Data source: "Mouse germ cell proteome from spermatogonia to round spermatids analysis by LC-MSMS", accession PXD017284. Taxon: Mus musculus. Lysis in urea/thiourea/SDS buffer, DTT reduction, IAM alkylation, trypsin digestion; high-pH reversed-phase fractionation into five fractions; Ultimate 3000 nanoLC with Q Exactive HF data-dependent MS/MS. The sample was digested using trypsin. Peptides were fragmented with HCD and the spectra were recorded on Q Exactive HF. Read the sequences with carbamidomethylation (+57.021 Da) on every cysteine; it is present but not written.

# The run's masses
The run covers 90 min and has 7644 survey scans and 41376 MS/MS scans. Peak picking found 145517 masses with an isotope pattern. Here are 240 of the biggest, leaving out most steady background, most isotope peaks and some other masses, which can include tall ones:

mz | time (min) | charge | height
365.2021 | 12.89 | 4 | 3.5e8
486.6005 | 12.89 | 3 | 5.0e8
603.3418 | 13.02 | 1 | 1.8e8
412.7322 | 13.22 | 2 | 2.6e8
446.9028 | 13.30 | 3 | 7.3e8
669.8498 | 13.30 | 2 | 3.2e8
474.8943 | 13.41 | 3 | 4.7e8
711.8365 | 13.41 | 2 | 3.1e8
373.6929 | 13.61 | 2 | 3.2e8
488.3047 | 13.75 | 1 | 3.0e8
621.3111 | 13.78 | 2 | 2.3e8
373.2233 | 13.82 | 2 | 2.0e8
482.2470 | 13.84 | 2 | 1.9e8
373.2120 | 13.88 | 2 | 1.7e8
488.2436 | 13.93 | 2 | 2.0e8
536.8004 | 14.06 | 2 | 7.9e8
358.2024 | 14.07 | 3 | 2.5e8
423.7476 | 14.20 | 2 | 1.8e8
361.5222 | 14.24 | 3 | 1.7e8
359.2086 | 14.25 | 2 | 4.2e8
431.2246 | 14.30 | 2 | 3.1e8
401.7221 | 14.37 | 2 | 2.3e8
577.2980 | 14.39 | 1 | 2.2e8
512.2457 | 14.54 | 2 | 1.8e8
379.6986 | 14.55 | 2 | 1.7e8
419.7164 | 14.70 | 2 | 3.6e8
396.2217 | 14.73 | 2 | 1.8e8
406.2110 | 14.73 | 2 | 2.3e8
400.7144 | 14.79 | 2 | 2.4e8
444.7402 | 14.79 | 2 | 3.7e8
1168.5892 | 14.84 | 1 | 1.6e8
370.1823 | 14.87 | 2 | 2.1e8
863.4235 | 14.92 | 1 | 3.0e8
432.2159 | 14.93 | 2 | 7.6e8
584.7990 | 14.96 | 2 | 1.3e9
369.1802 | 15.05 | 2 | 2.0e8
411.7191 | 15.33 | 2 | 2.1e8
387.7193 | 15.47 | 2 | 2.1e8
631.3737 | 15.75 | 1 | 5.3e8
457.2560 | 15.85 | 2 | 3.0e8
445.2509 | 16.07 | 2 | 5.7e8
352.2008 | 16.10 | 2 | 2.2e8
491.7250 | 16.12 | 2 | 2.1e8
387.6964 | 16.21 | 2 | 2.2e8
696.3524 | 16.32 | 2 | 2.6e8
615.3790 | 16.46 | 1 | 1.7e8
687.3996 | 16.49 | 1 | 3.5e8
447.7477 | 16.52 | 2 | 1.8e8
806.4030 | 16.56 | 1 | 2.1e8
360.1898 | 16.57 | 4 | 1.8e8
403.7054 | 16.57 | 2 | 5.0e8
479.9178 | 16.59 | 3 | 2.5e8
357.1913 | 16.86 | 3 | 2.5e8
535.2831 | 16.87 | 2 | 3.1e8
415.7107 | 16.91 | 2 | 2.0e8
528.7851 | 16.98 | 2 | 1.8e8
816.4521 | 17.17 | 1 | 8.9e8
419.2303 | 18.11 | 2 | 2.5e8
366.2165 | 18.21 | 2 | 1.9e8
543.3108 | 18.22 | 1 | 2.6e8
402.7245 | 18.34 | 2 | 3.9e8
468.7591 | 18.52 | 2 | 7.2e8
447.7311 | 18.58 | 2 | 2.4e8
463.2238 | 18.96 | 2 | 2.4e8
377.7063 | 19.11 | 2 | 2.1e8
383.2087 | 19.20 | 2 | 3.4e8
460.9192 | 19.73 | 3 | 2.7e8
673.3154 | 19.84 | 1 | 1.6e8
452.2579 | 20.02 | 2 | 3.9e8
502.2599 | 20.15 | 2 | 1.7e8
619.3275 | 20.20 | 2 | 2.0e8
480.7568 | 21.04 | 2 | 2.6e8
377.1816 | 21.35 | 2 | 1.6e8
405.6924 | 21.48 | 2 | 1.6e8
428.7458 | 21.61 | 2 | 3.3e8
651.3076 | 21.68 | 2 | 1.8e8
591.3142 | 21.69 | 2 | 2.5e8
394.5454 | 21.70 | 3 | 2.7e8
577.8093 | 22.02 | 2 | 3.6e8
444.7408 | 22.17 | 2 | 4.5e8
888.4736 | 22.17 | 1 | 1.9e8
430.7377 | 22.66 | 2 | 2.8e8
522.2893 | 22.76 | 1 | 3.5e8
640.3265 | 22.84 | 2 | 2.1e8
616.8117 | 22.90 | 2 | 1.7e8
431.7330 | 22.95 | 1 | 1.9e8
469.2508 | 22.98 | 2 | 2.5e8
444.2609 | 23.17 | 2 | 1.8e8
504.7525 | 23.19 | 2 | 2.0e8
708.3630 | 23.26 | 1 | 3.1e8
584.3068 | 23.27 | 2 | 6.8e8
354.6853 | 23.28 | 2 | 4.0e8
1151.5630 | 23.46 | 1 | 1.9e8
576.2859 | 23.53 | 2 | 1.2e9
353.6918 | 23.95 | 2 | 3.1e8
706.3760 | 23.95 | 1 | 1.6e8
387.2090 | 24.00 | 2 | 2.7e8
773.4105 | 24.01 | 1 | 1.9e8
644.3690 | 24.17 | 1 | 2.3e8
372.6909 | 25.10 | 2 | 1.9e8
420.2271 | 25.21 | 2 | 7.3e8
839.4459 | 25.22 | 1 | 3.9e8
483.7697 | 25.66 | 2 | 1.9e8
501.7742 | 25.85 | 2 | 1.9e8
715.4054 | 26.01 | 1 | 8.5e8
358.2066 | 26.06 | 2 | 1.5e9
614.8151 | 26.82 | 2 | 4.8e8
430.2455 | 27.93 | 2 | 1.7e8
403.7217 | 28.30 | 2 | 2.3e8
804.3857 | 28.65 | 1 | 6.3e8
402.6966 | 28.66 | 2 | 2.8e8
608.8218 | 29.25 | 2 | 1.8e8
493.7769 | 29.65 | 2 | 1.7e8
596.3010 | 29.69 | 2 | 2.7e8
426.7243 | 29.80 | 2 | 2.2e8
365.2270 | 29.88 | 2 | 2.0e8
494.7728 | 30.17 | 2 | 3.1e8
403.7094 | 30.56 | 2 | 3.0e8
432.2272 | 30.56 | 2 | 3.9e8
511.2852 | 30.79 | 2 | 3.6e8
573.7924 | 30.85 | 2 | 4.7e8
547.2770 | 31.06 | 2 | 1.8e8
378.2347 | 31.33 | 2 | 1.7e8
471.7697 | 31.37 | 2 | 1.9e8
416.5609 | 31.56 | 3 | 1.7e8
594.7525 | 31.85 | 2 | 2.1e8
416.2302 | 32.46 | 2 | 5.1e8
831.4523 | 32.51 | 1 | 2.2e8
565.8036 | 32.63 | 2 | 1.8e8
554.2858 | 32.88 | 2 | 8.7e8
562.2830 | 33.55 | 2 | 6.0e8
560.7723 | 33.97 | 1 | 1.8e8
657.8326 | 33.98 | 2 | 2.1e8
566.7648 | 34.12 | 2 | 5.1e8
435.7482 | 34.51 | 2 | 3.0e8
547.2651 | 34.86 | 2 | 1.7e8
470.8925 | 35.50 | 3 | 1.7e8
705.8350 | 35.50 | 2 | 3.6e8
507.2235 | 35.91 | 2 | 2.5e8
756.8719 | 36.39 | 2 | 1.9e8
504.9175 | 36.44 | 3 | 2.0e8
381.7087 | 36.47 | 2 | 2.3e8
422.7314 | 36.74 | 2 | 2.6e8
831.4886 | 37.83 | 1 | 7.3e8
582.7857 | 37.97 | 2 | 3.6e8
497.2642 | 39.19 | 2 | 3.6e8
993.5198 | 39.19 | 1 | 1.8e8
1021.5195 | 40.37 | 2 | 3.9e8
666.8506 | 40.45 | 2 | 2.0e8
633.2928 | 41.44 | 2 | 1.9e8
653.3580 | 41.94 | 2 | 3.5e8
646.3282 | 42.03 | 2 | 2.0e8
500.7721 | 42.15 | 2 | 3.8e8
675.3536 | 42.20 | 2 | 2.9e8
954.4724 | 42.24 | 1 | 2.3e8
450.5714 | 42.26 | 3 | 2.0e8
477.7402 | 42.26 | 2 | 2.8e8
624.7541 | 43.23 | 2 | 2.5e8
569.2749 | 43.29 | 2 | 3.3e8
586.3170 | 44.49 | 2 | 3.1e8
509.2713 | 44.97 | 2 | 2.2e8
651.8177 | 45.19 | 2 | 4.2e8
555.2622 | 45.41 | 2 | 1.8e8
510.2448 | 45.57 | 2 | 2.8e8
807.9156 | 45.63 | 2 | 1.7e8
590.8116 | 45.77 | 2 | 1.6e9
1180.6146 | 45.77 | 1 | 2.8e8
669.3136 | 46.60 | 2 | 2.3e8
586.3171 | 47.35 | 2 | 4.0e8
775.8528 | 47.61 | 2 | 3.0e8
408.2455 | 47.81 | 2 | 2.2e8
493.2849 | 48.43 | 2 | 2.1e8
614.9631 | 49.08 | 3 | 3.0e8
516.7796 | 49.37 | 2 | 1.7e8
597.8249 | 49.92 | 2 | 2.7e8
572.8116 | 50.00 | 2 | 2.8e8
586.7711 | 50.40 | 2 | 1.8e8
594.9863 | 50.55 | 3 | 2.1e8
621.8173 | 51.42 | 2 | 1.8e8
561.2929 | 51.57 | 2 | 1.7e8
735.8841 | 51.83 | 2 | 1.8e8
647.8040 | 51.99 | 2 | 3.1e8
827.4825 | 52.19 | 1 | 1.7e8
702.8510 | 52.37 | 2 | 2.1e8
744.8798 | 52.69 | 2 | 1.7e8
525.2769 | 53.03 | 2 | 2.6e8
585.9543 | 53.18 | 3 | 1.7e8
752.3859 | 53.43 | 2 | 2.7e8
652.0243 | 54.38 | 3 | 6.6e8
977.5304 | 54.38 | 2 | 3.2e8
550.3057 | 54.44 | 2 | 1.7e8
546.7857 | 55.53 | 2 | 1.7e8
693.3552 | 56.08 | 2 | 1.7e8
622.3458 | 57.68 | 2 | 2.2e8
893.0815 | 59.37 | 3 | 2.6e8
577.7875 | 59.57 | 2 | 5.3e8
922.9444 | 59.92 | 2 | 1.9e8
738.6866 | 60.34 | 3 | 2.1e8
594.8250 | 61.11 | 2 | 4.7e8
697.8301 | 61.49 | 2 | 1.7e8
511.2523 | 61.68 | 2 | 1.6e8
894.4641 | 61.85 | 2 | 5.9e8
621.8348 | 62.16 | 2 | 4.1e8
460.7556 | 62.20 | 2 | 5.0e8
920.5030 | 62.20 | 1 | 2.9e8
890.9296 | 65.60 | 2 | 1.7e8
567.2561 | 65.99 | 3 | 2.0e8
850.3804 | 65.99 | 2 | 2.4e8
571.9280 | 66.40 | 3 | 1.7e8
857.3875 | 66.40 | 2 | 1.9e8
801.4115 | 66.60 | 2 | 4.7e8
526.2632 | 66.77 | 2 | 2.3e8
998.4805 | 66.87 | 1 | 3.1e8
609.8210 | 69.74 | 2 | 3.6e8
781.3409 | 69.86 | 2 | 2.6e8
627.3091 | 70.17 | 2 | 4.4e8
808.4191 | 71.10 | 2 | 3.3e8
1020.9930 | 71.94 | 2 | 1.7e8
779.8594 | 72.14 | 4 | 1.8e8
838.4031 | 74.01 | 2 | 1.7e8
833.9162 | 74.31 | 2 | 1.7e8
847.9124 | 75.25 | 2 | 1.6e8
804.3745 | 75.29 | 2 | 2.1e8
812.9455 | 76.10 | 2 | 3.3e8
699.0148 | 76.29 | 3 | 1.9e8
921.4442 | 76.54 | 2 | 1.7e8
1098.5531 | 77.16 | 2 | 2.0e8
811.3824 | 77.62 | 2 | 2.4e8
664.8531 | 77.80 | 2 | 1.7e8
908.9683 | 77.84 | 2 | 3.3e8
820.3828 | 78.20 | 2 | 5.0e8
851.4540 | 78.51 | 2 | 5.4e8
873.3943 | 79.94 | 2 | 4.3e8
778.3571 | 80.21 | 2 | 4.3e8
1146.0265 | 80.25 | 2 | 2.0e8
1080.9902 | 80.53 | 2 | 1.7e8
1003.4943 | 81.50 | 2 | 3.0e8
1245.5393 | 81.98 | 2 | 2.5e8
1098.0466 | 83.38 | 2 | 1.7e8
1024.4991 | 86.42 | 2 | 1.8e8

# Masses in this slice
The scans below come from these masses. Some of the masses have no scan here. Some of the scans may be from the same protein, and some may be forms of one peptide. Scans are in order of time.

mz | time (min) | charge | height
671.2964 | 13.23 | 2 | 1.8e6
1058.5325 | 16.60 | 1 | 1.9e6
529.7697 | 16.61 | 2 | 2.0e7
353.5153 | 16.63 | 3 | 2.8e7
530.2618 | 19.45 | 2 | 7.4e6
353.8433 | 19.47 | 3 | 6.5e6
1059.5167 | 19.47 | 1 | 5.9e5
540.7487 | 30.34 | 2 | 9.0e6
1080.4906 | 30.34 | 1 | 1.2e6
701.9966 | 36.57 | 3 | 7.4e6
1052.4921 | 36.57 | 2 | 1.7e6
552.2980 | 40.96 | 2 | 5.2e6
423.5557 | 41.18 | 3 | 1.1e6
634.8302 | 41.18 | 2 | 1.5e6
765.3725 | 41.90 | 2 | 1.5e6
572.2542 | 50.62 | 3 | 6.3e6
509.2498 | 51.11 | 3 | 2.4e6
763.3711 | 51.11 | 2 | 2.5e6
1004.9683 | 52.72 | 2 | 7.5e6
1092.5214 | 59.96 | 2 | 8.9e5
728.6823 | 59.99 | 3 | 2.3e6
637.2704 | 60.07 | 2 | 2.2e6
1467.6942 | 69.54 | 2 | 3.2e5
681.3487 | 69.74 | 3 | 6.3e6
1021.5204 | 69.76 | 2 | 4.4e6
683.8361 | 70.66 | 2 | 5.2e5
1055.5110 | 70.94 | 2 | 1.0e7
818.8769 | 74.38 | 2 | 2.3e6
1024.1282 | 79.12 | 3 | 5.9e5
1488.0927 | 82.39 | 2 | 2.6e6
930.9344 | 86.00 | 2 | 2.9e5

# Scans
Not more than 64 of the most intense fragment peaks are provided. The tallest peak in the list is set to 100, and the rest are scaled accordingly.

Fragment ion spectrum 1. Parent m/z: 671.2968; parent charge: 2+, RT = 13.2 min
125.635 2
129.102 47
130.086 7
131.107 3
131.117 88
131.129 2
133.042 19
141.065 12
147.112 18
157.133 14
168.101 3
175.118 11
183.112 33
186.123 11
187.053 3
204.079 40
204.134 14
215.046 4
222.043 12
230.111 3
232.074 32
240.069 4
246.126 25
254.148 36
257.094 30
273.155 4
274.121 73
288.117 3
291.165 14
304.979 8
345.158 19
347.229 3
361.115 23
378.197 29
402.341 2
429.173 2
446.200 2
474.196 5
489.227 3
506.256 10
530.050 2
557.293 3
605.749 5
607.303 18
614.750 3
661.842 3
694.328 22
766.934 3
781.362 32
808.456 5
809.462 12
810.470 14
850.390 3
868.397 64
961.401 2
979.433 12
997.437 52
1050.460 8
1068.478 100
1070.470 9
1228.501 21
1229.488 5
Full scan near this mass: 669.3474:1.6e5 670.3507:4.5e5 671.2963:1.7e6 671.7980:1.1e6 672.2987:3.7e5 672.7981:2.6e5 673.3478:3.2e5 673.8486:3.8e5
What each peak is:
y1-H2O 129.102
y1-NH3 130.086
imm(C(cam)) 133.042
y1 147.112
y2-H2O 186.123
internal CA-CO 204.079
y2 204.134
internal TQ 230.111
internal CA 232.074
a2 246.126
y3-H2O 273.155
b2 274.121
internal AES 288.117
y3 291.165
b3 345.158
internal CAE 361.115
y4 378.197
b4 474.196
y5-NH3 489.227
y5 506.256
y12-H2O 2+ 605.749
y6 607.303
y12 2+ 614.750
y7 694.328
y8 781.362
y9-H2O 850.390
y9 868.397
y10-H2O 979.433
y10 997.437
y11-H2O 1050.460
y11 1068.478
y12 1228.501
Best candidate: ICAESSSTQSSGK (99%)
Source protein: tRNA (cytosine(38)-C(5))-methyltransferase (Trdmt1, O55055)

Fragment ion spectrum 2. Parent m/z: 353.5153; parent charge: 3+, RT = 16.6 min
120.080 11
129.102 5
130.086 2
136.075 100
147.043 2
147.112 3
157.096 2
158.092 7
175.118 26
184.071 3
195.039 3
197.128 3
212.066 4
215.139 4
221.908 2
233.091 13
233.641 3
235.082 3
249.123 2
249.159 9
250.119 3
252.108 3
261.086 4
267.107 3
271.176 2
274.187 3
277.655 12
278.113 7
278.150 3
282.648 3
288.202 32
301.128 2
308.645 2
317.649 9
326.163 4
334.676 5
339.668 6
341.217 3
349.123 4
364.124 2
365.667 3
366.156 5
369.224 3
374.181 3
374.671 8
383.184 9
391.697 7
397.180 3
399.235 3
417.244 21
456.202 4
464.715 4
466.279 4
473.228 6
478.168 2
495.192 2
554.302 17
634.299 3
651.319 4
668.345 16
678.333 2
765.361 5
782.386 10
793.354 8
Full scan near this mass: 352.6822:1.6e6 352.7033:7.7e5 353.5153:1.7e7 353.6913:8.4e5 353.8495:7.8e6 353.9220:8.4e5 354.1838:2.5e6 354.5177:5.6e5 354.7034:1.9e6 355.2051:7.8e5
What each peak is:
imm(Y) 136.075
y1-NH3 158.092
y1 175.118
a2 249.159
internal YN-CO 250.119
internal NH 252.108
internal HE 267.107
y2-NH3 271.176
y4 2+ 277.655
internal YN 278.113
y2 288.202
y5-NH3 2+ 326.163
y5 2+ 334.676
y6-NH3 2+ 383.184
y6 2+ 391.697
y3-H2O 399.235
y3 417.244
y7-NH3 2+ 464.715
y7 2+ 473.228
internal NNHE 495.192
y4 554.302
y5-NH3 651.319
y5 668.345
y6-NH3 765.361
y6 782.386
Best candidate: LYNNHEIR (99%)
Source protein: Heterogeneous nuclear ribonucleoprotein Q (Syncrip, Q7TMK9)

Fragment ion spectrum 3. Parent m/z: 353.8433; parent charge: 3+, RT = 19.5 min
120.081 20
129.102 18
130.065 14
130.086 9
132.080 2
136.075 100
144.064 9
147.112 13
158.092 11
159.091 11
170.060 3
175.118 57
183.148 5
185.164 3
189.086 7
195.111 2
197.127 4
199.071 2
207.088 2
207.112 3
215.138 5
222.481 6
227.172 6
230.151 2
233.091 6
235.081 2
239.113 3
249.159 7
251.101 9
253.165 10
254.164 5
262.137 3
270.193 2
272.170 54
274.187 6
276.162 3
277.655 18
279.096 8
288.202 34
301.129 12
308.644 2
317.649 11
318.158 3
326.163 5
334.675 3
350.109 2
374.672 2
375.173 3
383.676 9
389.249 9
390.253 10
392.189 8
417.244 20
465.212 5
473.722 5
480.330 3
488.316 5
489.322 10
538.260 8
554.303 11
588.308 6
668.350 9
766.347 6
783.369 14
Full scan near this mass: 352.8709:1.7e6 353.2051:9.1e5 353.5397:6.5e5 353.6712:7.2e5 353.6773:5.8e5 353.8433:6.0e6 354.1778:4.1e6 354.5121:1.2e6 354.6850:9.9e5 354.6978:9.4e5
Compared with scan 2, this peptide measures about 0.98 Da heavier. Recurring here: scan 2's y1, y2, y3, y4, y4 2+, y5 and y5 2+. Moved by the same mass, divided by the ion's charge: that scan's y6 to 783.369, y7 2+ to 473.722.
What each peak is:
imm(Y) 136.075
y1-NH3 158.092
y1 175.118
a2 249.159
internal YN[Deamidated]-CO 251.101
y2-H2O 270.193
y4 2+ 277.655
internal YN[Deamidated] 279.096
y2 288.202
y5-NH3 2+ 326.163
y5 2+ 334.675
y6-NH3 2+ 383.676
y3 417.244
y7-NH3 2+ 465.212
y7 2+ 473.722
y4 554.303
y5 668.350
y6-NH3 766.347
y6 783.369
Best candidate: LYN[Deamidated]NHEIR (98%)
Source protein: Heterogeneous nuclear ribonucleoprotein Q (Syncrip, Q7TMK9)

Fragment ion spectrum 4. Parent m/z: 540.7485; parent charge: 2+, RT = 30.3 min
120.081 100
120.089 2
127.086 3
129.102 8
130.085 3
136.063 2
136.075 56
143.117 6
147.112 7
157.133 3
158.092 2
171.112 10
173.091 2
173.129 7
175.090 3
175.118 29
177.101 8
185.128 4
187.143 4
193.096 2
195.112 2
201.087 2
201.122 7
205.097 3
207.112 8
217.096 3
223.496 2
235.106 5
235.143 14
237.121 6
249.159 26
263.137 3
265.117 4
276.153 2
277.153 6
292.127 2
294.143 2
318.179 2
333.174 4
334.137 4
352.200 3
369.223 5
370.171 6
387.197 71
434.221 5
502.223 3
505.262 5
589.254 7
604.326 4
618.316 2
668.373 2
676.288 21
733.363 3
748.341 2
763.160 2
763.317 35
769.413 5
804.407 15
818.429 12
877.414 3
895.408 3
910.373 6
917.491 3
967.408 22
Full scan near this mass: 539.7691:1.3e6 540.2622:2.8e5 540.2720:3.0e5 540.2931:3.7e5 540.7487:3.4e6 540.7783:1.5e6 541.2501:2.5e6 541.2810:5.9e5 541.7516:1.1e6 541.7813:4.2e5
What each peak is:
imm(F) 120.081
a2 143.117
y1-NH3 158.092
b2 171.112
y1 175.118
internal GF-CO 177.101
internal GF 205.097
internal FS-CO 207.112
internal FS-H2O 217.096
internal FS 235.106
internal GFS 292.127
b3 318.179
y3-NH3 370.171
y3 387.197
y4 502.223
y5 589.254
y6 676.288
y7 763.317
y9 967.408
Best candidate: LGFSSSDPDR (99%)
Source protein: DDB1- and CUL4-associated factor 1 (Dcaf1, Q80TR8)

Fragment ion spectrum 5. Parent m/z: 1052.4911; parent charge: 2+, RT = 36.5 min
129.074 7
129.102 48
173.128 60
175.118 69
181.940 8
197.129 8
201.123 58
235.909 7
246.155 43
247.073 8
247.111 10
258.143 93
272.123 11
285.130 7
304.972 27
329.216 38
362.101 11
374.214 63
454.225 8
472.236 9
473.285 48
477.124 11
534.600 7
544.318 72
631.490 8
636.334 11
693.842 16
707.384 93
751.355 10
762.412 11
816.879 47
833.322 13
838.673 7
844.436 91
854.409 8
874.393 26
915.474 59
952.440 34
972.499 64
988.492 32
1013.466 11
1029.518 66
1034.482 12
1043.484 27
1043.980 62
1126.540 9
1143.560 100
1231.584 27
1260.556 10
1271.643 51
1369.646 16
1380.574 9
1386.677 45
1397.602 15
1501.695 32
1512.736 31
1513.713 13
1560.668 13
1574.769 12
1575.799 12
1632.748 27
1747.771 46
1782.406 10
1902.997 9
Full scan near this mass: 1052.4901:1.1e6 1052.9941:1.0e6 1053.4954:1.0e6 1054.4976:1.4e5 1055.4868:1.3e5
What each peak is:
a2 173.128
y1 175.118
b2 201.123
y2 246.155
internal DM 247.073
b3 258.143
internal GVD 272.123
internal DMD 362.101
y3 374.214
b5-H2O 454.225
b5 472.236
y4 473.285
internal DMDD 477.124
y5 544.318
y11 2+ 636.334
y12 2+ 693.842
y6 707.384
y13 2+ 751.355
y14 2+ 816.879
b8 833.322
y7 844.436
y15 2+ 874.393
y8 915.474
y17 2+ 952.440
y9 1029.518
precursor-H2O 2+ 1043.484
precursor-NH3 2+ 1043.980
y10-NH3 1126.540
y10 1143.560
b12 1260.556
y11 1271.643
y12-NH3 1369.646
b13-NH3 1380.574
y12 1386.677
b13 1397.602
y13 1501.695
b14 1560.668
y14 1632.748
y15 1747.771
Best candidate: SLGVDMDDKNNAHYAVQAR (99%)
Source protein: GTP-binding protein 4 (Gtpbp4, Q99ME9)

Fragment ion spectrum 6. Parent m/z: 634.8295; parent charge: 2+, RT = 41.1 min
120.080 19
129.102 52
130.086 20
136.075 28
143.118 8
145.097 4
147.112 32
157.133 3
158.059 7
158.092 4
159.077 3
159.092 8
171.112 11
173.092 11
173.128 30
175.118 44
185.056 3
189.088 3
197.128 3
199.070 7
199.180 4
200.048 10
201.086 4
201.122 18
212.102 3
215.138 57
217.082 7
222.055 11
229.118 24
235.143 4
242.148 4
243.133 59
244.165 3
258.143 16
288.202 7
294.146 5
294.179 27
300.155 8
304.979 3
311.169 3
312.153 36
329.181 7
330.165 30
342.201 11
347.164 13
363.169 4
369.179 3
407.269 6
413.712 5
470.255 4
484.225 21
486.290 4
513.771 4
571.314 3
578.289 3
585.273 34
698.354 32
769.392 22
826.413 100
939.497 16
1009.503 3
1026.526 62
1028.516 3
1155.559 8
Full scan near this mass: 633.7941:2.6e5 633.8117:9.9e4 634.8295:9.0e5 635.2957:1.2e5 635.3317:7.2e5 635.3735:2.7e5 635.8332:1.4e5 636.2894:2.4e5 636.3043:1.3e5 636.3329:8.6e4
What each peak is:
internal LG-CO 143.118
y1-NH3 158.092
internal LG 171.112
internal SL-CO 173.128
y1 175.118
internal ES-CO 189.088
internal ES-H2O 199.070
internal SL 201.122
a2 215.138
internal ES 217.082
internal LGA 242.148
b2 243.133
internal SLG 258.143
b3-H2O 312.153
internal SLGA 329.181
b3 330.165
y3 347.164
y8 2+ 413.712
y9 2+ 470.255
y4 484.225
y10 2+ 513.771
y11 2+ 578.289
y5 585.273
y6 698.354
y7 769.392
y8 826.413
y9 939.497
y10-NH3 1009.503
y10 1026.526
y11 1155.559
Best candidate: LESLGALTHGDR (99%)
Source protein: Protein strawberry notch homolog 2 (Sbno2, Q7TNB8)

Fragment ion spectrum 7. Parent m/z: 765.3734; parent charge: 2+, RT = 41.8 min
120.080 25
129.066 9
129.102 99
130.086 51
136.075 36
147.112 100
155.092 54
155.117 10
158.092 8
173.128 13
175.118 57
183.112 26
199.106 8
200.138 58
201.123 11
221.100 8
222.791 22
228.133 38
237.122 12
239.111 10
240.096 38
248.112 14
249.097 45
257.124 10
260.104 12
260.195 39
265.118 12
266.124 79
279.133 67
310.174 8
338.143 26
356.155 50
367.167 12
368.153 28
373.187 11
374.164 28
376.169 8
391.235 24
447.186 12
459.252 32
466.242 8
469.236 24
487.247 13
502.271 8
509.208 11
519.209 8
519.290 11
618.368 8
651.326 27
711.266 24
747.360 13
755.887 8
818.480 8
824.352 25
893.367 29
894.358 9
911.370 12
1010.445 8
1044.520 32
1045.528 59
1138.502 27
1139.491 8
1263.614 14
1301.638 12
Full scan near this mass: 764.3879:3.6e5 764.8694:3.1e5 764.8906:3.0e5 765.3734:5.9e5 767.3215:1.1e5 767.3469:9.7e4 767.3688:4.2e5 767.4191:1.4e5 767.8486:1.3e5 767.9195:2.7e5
What each peak is:
y1-H2O 129.102
y1-NH3 130.086
y1 147.112
b2-H2O 248.112
b2-NH3 249.097
y2 260.195
b2 266.124
internal QML 373.187
b3-H2O 376.169
y3 391.235
b8-H2O 2+ 447.186
y4-NH3 502.271
b4 509.208
y4 519.290
y5 618.368
b6 711.266
y7 818.480
b7 824.352
b8-H2O 893.367
b8-NH3 894.358
b8 911.370
b9 1010.445
b10 1138.502
y11 1263.614
Best candidate: HQQDSDLSVQMLK at M+1 (99%)
Source protein: tRNA (cytosine(38)-C(5))-methyltransferase (Trdmt1, O55055)

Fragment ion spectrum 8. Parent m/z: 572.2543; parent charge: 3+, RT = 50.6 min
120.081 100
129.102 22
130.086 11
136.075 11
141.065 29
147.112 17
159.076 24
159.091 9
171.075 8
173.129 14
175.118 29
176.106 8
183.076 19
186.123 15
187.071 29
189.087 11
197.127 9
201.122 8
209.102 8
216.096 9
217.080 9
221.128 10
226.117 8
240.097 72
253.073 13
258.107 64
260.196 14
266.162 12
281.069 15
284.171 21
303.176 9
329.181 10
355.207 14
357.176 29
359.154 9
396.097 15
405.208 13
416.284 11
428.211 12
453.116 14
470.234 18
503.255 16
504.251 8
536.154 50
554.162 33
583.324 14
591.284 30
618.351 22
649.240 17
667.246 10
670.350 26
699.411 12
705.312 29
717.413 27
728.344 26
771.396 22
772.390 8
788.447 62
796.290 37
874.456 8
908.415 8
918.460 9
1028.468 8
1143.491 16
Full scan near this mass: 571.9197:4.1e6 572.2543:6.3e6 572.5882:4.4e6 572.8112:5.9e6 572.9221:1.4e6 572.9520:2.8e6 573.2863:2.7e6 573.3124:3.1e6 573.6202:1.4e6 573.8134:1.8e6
What each peak is: -
Best candidate: unassigned

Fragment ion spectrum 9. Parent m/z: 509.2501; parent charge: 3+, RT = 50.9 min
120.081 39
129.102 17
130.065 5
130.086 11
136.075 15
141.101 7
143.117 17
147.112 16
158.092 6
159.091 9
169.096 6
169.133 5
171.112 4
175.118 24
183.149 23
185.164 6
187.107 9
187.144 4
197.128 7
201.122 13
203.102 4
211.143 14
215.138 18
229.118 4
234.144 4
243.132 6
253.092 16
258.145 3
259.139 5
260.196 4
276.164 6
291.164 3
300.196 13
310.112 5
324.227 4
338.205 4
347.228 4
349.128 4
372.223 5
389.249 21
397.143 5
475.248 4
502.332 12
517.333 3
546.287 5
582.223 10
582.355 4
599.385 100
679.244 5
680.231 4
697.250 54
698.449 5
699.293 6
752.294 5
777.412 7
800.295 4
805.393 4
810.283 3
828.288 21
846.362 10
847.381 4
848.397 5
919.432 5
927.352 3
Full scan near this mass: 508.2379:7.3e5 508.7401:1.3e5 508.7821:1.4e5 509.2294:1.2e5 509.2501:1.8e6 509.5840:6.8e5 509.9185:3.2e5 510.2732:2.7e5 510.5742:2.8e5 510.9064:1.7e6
What each peak is:
y1-NH3 158.092
internal VP-CO 169.133
y1 175.118
internal PI-CO 183.149
internal LT-CO 187.144
internal VP 197.128
internal PI 211.143
internal LT 215.138
b2 253.092
y2-NH3 259.139
y2 276.164
y5 2+ 300.196
b3 310.112
internal PIL 324.227
b7 2+ 349.128
y3-NH3 372.223
y3 389.249
b4 397.143
y4 502.332
b6 582.223
y5-NH3 582.355
y5 599.385
b7-H2O 679.244
b7-NH3 680.231
b7 697.250
y6 698.449
a8 800.295
b8-H2O 810.283
b8 828.288
b9 927.352
Best candidate: DHGSGQDMVPILTR (99%)
Source protein: DDB1- and CUL4-associated factor 1 (Dcaf1, Q80TR8)

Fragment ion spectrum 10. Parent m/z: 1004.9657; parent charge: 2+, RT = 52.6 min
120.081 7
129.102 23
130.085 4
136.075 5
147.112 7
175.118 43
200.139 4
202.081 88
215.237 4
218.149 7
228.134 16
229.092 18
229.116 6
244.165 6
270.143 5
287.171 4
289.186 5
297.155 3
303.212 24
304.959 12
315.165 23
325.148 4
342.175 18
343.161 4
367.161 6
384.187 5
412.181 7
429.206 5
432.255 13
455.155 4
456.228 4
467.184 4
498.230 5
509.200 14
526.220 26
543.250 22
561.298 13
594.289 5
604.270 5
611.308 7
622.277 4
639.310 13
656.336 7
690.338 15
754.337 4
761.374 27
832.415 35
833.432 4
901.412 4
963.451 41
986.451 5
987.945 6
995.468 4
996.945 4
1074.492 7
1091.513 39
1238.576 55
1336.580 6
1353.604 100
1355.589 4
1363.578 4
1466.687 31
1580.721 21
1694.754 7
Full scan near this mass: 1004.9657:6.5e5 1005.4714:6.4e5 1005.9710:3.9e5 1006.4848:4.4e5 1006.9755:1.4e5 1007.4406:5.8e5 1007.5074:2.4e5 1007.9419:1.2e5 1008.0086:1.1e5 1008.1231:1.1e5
What each peak is:
imm(F) 120.081
y1 175.118
internal NL-CO 200.139
b2 202.081
internal NL 228.134
internal NN 229.092
internal ID 229.116
a3 287.171
b3-H2O 297.155
y2 303.212
b3 315.165
internal NLN 342.175
internal NID 343.161
b4-NH3 412.181
b4 429.206
y3 432.255
b5-NH3 526.220
b5 543.250
y4 561.298
b6-NH3 639.310
b6 656.336
y5 690.338
b7-NH3 754.337
y6 761.374
y7 832.415
y8 963.451
y9-NH3 1074.492
y9 1091.513
y10 1238.576
y11-NH3 1336.580
y11 1353.604
y12 1466.687
y13 1580.721
Best candidate: SNLNNIDFQMAAEEEKR (99%)
Source protein: Adenylosuccinate lyase (Adsl, P54822)

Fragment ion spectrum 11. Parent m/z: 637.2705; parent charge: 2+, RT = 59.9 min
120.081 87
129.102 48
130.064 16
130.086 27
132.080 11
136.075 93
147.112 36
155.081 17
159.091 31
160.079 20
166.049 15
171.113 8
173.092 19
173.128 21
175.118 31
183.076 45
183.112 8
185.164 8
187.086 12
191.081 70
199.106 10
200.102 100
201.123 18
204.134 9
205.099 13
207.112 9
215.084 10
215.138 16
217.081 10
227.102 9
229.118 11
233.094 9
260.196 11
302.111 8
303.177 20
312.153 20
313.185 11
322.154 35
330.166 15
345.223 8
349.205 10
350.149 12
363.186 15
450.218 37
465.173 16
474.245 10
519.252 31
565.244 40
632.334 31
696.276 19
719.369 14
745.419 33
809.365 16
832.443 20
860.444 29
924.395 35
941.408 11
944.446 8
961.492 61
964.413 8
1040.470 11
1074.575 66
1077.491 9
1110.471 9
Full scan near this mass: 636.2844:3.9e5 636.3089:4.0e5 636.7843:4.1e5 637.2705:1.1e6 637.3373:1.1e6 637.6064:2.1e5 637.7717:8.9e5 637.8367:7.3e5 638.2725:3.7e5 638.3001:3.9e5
What each peak is:
y1-H2O 129.102
y1-NH3 130.086
imm(Y) 136.075
y1 147.112
imm(W) 159.091
a2 322.154
b2 350.149
y3 363.186
y4 450.218
b3 465.173
y5 565.244
y6 696.276
y7 809.365
y8 924.395
y9 1110.471
Best candidate: YWDLMN[Deamidated]SSEK (99%)
Source protein: GTP-binding protein 4 (Gtpbp4, Q99ME9)

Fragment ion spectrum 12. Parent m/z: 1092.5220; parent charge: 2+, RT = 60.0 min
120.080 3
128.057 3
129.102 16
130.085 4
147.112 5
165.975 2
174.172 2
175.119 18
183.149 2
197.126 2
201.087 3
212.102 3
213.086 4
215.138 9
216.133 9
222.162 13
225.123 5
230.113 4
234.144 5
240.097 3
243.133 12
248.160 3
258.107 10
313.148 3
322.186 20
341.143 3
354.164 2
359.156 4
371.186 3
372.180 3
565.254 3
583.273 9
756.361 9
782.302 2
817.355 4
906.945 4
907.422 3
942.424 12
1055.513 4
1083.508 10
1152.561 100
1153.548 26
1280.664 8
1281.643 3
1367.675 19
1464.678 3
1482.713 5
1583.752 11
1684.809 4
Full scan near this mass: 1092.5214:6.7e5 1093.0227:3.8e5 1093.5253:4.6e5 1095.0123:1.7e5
What each peak is:
imm(F) 120.080
y1 175.119
internal AE 201.087
internal QT-H2O 212.102
a2 215.138
internal SK 216.133
b2-H2O 225.123
internal QT 230.113
internal EQ-H2O 240.097
b2 243.133
internal EQ 258.107
y2 322.186
internal EQT-H2O 341.143
b3-H2O 354.164
internal EQT 359.156
b3 372.180
b5-H2O 583.273
y6 756.361
b7 817.355
y16 2+ 906.945
y8 942.424
y9 1055.513
precursor-H2O 2+ 1083.508
y10 1152.561
y11 1280.664
b12-H2O 1281.643
y12 1367.675
y13 1482.713
y14 1583.752
y15 1684.809
Best candidate: ELEQTTDSKPLGESFAEFR (99%)
Source protein: Synergin gamma (Synrg, Q5SV85)

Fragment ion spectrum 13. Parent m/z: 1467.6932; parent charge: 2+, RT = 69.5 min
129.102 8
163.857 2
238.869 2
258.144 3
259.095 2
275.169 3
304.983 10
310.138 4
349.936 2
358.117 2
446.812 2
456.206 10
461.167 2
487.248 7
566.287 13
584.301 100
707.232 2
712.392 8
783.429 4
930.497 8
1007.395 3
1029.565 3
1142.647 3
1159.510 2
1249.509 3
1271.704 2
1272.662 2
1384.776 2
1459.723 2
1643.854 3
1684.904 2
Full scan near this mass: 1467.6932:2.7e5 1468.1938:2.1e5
What each peak is:
y1-H2O 129.102
y2-NH3 258.144
y2 275.169
internal PPD 310.138
b4 461.167
y4 487.248
y5-H2O 566.287
y5 584.301
b6 707.232
y6 712.392
y7 783.429
y8 930.497
y9 1029.565
y10 1142.647
b11 1249.509
y11 1271.704
y12 1384.776
Best candidate: AMEEMN[Deamidated]GKDLEGENIEIVFAKPPDQK at M+1 (90%)
Source protein: Heterogeneous nuclear ribonucleoprotein Q (Syncrip, Q7TMK9)

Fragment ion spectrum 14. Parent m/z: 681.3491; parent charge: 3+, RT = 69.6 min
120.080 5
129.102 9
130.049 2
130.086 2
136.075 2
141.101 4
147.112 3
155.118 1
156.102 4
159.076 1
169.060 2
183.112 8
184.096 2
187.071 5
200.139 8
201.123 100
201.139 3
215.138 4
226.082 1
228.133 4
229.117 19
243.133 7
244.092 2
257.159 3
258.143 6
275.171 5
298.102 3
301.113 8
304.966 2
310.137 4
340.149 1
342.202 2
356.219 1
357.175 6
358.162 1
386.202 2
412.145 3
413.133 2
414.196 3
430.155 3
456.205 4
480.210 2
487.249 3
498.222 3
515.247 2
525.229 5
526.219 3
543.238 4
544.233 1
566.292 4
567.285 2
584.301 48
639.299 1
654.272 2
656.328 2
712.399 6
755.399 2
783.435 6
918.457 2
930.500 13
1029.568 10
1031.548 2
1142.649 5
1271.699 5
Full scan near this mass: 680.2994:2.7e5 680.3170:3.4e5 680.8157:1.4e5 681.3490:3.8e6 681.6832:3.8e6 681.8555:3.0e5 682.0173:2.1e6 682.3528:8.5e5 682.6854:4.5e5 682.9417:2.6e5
What each peak is:
imm(F) 120.080
y1-H2O 129.102
y1-NH3 130.086
y1 147.112
internal EG-CO 159.076
internal EG-H2O 169.060
internal EG 187.071
internal AK 200.139
a2 201.123
internal LE-CO 215.138
internal EN-H2O 226.082
internal NI 228.133
b2 229.117
internal LE 243.133
internal EN 244.092
y2-H2O 257.159
y2-NH3 258.143
y2 275.171
internal GEN 301.113
internal PPD 310.137
b3-H2O 340.149
internal EIV 342.202
internal IEI 356.219
internal ENI 357.175
b3 358.162
internal GENI 414.196
internal EGEN 430.155
y4 487.249
b5-H2O 526.219
y5-H2O 566.292
y5 584.301
y6 712.399
y7 783.435
y8 930.500
y9 1029.568
y10 1142.649
y11 1271.699
Best candidate: DLEGENIEIVFAKPPDQK (99%)
Source protein: Heterogeneous nuclear ribonucleoprotein Q (Syncrip, Q7TMK9)

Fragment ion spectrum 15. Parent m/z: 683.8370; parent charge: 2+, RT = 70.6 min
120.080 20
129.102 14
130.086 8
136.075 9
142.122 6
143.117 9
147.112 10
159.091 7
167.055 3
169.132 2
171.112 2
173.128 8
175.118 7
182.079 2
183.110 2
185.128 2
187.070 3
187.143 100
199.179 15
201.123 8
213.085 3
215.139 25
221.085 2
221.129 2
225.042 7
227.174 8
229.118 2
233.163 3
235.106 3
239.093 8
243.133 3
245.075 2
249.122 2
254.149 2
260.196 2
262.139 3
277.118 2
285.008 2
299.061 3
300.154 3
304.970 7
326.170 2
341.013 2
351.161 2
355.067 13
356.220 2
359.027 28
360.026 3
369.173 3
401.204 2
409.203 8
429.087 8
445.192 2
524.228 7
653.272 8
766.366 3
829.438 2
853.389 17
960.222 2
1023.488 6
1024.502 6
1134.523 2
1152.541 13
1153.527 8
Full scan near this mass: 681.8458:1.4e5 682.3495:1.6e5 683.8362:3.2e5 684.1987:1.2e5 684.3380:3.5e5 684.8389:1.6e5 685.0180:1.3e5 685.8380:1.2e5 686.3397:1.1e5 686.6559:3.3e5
What each peak is:
imm(F) 120.080
y1-H2O 129.102
y1-NH3 130.086
internal GI-CO 143.117
y1 147.112
internal GI 171.112
internal IS-CO 173.128
internal IS-H2O 183.110
internal EG 187.070
a2 187.143
internal IS 201.123
b2 215.139
internal IE 243.133
internal ED 245.075
y2 262.139
internal IEG 300.154
b3-H2O 326.170
b4 401.204
y3 409.203
internal SLED 445.192
y4 524.228
y5 653.272
y6 766.366
y7 853.389
y9 1023.488
y10-H2O 1134.523
y10 1152.541
Best candidate: TIEGISLEDFDK (99%)
Source protein: tRNA (cytosine(38)-C(5))-methyltransferase (Trdmt1, O55055)

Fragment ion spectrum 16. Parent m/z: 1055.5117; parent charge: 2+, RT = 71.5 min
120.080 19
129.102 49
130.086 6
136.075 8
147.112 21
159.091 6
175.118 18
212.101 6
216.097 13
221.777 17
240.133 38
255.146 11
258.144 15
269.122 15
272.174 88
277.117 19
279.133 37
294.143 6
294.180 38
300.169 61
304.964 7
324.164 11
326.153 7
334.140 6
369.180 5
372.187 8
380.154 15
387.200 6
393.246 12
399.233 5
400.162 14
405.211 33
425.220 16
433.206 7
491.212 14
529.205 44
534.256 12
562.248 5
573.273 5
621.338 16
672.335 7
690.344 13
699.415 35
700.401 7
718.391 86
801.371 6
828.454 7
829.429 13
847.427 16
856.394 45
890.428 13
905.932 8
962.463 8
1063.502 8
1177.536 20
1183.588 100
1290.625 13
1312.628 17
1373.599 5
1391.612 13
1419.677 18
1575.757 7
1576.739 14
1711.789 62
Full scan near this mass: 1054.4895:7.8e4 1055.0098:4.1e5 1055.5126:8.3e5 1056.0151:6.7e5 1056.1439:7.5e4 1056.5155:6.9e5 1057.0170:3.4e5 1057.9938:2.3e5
What each peak is:
imm(W) 159.091
y1 175.118
internal PGG 212.101
internal PGGG 269.122
a2 272.174
b2 300.169
b3 399.233
internal PGGGM 400.162
internal PGGGME 529.205
y7 699.415
y8 828.454
y17 2+ 856.394
y18 2+ 905.932
y19 2+ 962.463
y11 1183.588
y12 1312.628
y17 1711.789
Best candidate: WIVPGGGMEPEEEPSVAAVR (90%)
Source protein: Small ribosomal subunit protein eS10 (Gm49804, A0A3B2W864)
Likely interfering peptide: EKFEGVELNTDEPPMVFK/2 at m/z 1055.01, with y1 147.112, b2 258.144, y2 294.180, y3 393.246, b3 405.211, b4 534.256, y5 621.338, b6 690.344, y6 718.391, y9 1063.502, y11 1290.625, y12 1419.677, y14 1575.757

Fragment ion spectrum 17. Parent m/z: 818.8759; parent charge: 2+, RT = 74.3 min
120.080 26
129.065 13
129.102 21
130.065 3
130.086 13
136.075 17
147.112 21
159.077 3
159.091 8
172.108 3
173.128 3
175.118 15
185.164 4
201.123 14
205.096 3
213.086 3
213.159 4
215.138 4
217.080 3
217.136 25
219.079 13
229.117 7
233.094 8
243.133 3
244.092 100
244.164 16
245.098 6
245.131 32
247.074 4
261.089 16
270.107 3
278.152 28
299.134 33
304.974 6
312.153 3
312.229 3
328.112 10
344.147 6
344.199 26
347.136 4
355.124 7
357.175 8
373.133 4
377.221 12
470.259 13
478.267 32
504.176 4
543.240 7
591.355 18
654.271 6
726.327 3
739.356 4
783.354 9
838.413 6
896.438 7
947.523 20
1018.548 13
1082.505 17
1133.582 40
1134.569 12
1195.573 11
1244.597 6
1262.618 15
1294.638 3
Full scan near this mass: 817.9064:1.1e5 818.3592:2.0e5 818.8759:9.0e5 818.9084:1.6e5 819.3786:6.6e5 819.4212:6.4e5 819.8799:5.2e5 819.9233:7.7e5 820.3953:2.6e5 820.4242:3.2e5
What each peak is:
b2 129.065
y1-H2O 129.102
y1-NH3 130.086
y1 147.112
internal TV-CO 173.128
internal TV 201.123
internal LT 215.138
internal DM-CO 219.079
internal ME-CO 233.094
b3 244.092
internal DM 247.074
internal ME 261.089
y2 278.152
internal ENI 357.175
y3 377.221
internal ENIL 470.259
y4 478.267
b5 504.176
y5 591.355
y14 2+ 783.354
y8 947.523
y9 1018.548
y10 1133.582
y11-H2O 1244.597
y11 1262.618
Best candidate: AGDMEN[Deamidated]AENILTVMK (99%)
Source protein: Leucine-rich PPR motif-containing protein, mitochondrial (Lrpprc, Q6PB66)

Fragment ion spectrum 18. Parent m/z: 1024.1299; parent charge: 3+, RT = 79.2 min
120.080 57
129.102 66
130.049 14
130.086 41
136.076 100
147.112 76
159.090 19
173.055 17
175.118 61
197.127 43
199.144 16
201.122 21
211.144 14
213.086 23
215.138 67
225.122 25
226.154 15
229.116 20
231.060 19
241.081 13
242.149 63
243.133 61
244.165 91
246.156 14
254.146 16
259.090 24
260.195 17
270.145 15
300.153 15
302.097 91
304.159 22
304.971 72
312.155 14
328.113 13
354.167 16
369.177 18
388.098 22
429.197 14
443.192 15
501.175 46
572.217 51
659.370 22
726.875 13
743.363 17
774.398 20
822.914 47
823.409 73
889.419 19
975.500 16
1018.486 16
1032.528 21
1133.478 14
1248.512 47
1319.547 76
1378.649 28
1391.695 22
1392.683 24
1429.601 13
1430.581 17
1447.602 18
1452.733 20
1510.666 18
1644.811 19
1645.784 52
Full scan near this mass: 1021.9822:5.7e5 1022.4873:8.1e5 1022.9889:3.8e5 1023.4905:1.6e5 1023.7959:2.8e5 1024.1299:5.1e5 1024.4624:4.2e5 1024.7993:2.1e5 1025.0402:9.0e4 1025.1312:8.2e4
What each peak is:
imm(F) 120.080
imm(Y) 136.076
y1 175.118
b2 199.144
internal ADD 302.097
y2 304.159
y5 659.370
y6 774.398
y7 889.419
y8 1018.486
y9 1133.478
y10 1248.512
y11 1319.547
b13 1378.649
y12-H2O 1429.601
y12-NH3 1430.581
y12 1447.602
Best candidate: VVFN[Deamidated]HTGTVMYGAMLQADDEDDLLEER at M+1 (80%); else VVFNHTGTVMYGAMLQADDEDDLLEER at M+2 (10%)
Source protein: DDB1- and CUL4-associated factor 1 (Dcaf1, Q80TR8)

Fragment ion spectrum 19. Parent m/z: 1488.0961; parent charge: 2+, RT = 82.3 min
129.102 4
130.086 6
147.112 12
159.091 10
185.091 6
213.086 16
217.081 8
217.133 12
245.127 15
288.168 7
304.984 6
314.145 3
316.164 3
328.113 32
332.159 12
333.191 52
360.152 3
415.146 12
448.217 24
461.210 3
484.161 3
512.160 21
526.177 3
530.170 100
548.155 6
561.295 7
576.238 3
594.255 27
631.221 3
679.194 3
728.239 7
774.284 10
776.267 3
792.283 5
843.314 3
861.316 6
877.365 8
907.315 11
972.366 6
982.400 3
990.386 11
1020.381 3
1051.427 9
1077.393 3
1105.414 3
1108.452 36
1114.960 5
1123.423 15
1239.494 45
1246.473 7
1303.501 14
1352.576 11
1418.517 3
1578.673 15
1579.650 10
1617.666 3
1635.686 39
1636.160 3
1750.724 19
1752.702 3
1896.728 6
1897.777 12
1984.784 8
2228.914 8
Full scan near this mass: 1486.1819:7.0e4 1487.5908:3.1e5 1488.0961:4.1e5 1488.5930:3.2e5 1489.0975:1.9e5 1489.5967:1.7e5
What each peak is: -
Best candidate: no confident match

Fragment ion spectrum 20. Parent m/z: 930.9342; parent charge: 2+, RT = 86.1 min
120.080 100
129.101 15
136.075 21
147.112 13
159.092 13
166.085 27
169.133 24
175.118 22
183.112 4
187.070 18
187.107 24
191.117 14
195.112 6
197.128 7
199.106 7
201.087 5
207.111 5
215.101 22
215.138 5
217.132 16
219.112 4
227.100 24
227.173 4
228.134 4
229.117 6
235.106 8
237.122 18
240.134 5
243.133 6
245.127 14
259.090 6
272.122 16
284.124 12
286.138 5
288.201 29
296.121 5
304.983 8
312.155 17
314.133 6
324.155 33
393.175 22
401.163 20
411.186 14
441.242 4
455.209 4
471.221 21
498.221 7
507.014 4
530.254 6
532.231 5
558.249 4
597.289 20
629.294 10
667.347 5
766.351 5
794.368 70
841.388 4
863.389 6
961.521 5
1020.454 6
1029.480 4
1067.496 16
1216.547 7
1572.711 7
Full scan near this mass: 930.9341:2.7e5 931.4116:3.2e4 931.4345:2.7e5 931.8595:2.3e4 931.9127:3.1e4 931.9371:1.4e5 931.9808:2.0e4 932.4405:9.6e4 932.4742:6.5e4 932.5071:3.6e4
What each peak is:
imm(F) 120.080
y1 166.085
internal PV-CO 169.133
internal GE 187.070
a2 187.107
internal PP 195.112
internal PV 197.128
internal EP-CO 199.106
internal SF-CO 207.111
b2 215.101
internal PF-CO 217.132
y2-H2O 219.112
internal EP 227.100
internal SF 235.106
y2 237.122
internal PF 245.127
b3 272.122
internal GEP 284.124
internal VGE 286.138
internal PES-H2O 296.121
internal PES 314.133
internal PEP 324.155
b4 401.163
internal PPES 411.186
y4 471.221
b5 498.221
internal PPESF 558.249
b6 597.289
y7 794.368
y9 1020.454
b10 1067.496
Best candidate: DVGEPVPFPEPPESFAF (99%)
Source protein: Leucine-rich PPR motif-containing protein, mitochondrial (Lrpprc, Q6PB66)

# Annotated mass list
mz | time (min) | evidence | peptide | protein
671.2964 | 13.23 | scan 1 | ICAESSSTQSSGK | Trdmt1
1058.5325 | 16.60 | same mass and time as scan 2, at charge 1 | LYNNHEIR | Syncrip
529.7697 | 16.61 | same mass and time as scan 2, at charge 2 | LYNNHEIR | Syncrip
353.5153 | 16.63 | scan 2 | LYNNHEIR | Syncrip
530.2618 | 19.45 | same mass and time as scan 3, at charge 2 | LYN[Deamidated]NHEIR | Syncrip
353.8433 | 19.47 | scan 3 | LYN[Deamidated]NHEIR | Syncrip
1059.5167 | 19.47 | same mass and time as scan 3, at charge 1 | LYN[Deamidated]NHEIR | Syncrip
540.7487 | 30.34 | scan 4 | LGFSSSDPDR | Dcaf1
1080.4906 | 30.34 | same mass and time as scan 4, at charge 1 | LGFSSSDPDR | Dcaf1
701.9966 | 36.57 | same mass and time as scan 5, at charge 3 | SLGVDMDDKNNAHYAVQAR | Gtpbp4
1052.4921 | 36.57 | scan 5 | SLGVDMDDKNNAHYAVQAR | Gtpbp4
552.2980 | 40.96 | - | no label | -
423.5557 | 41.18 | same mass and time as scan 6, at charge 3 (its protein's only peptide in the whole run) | LESLGALTHGDR | Sbno2 (rests on one peptide)
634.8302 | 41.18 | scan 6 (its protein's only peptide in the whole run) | LESLGALTHGDR | Sbno2 (rests on one peptide)
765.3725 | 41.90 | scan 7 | HQQDSDLSVQMLK at M+1 | Trdmt1
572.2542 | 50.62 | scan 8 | no label | -
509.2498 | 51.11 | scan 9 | DHGSGQDMVPILTR | Dcaf1
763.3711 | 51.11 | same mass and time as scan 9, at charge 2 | DHGSGQDMVPILTR | Dcaf1
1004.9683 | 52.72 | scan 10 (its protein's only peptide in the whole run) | SNLNNIDFQMAAEEEKR | Adsl (rests on one peptide)
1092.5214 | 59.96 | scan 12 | ELEQTTDSKPLGESFAEFR | Synrg
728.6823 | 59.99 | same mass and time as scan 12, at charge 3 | ELEQTTDSKPLGESFAEFR | Synrg
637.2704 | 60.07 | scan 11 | YWDLMN[Deamidated]SSEK | Gtpbp4
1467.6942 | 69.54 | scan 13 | AMEEMN[Deamidated]GKDLEGENIEIVFAKPPDQK at M+1 | Syncrip
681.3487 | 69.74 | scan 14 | DLEGENIEIVFAKPPDQK | Syncrip
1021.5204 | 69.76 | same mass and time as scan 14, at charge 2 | DLEGENIEIVFAKPPDQK | Syncrip
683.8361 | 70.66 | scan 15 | TIEGISLEDFDK | Trdmt1
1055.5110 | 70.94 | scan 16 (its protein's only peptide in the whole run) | WIVPGGGMEPEEEPSVAAVR | Small ribosomal subunit protein eS10 (A0A3B2W864) (rests on one peptide)
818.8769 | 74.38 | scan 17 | AGDMEN[Deamidated]AENILTVMK | Lrpprc
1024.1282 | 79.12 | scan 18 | VVFN[Deamidated]HTGTVMYGAMLQADDEDDLLEER at M+1 (uncertain) | Dcaf1
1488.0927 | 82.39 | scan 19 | no label | -
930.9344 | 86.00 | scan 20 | DVGEPVPFPEPPESFAF | Lrpprc

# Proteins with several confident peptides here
- Scans 1, 7 and 15: 3 peptides of tRNA (cytosine(38)-C(5))-methyltransferase (Trdmt1, O55055). These scans cover residues 56-67, 214-226 and 243-255 of its 415 residues.
- Scans 2, 3, 13 and 14: 3 peptides of Heterogeneous nuclear ribonucleoprotein Q (Syncrip, Q7TMK9). These scans cover residues 222-229 and 387-412 of its 623 residues.
- Scans 4, 9 and 18: 3 peptides of DDB1- and CUL4-associated factor 1 (Dcaf1, Q80TR8). These scans cover residues 24-37, 284-293 and 1298-1324 of its 1506 residues.
- Scans 5 and 11: 2 peptides of GTP-binding protein 4 (Gtpbp4, Q99ME9). These scans cover residues 416-425 and 526-544 of its 634 residues.
- Scans 17 and 20: 2 peptides of Leucine-rich PPR motif-containing protein, mitochondrial (Lrpprc, Q6PB66). These scans cover residues 244-258 and 1363-1379 of its 1392 residues.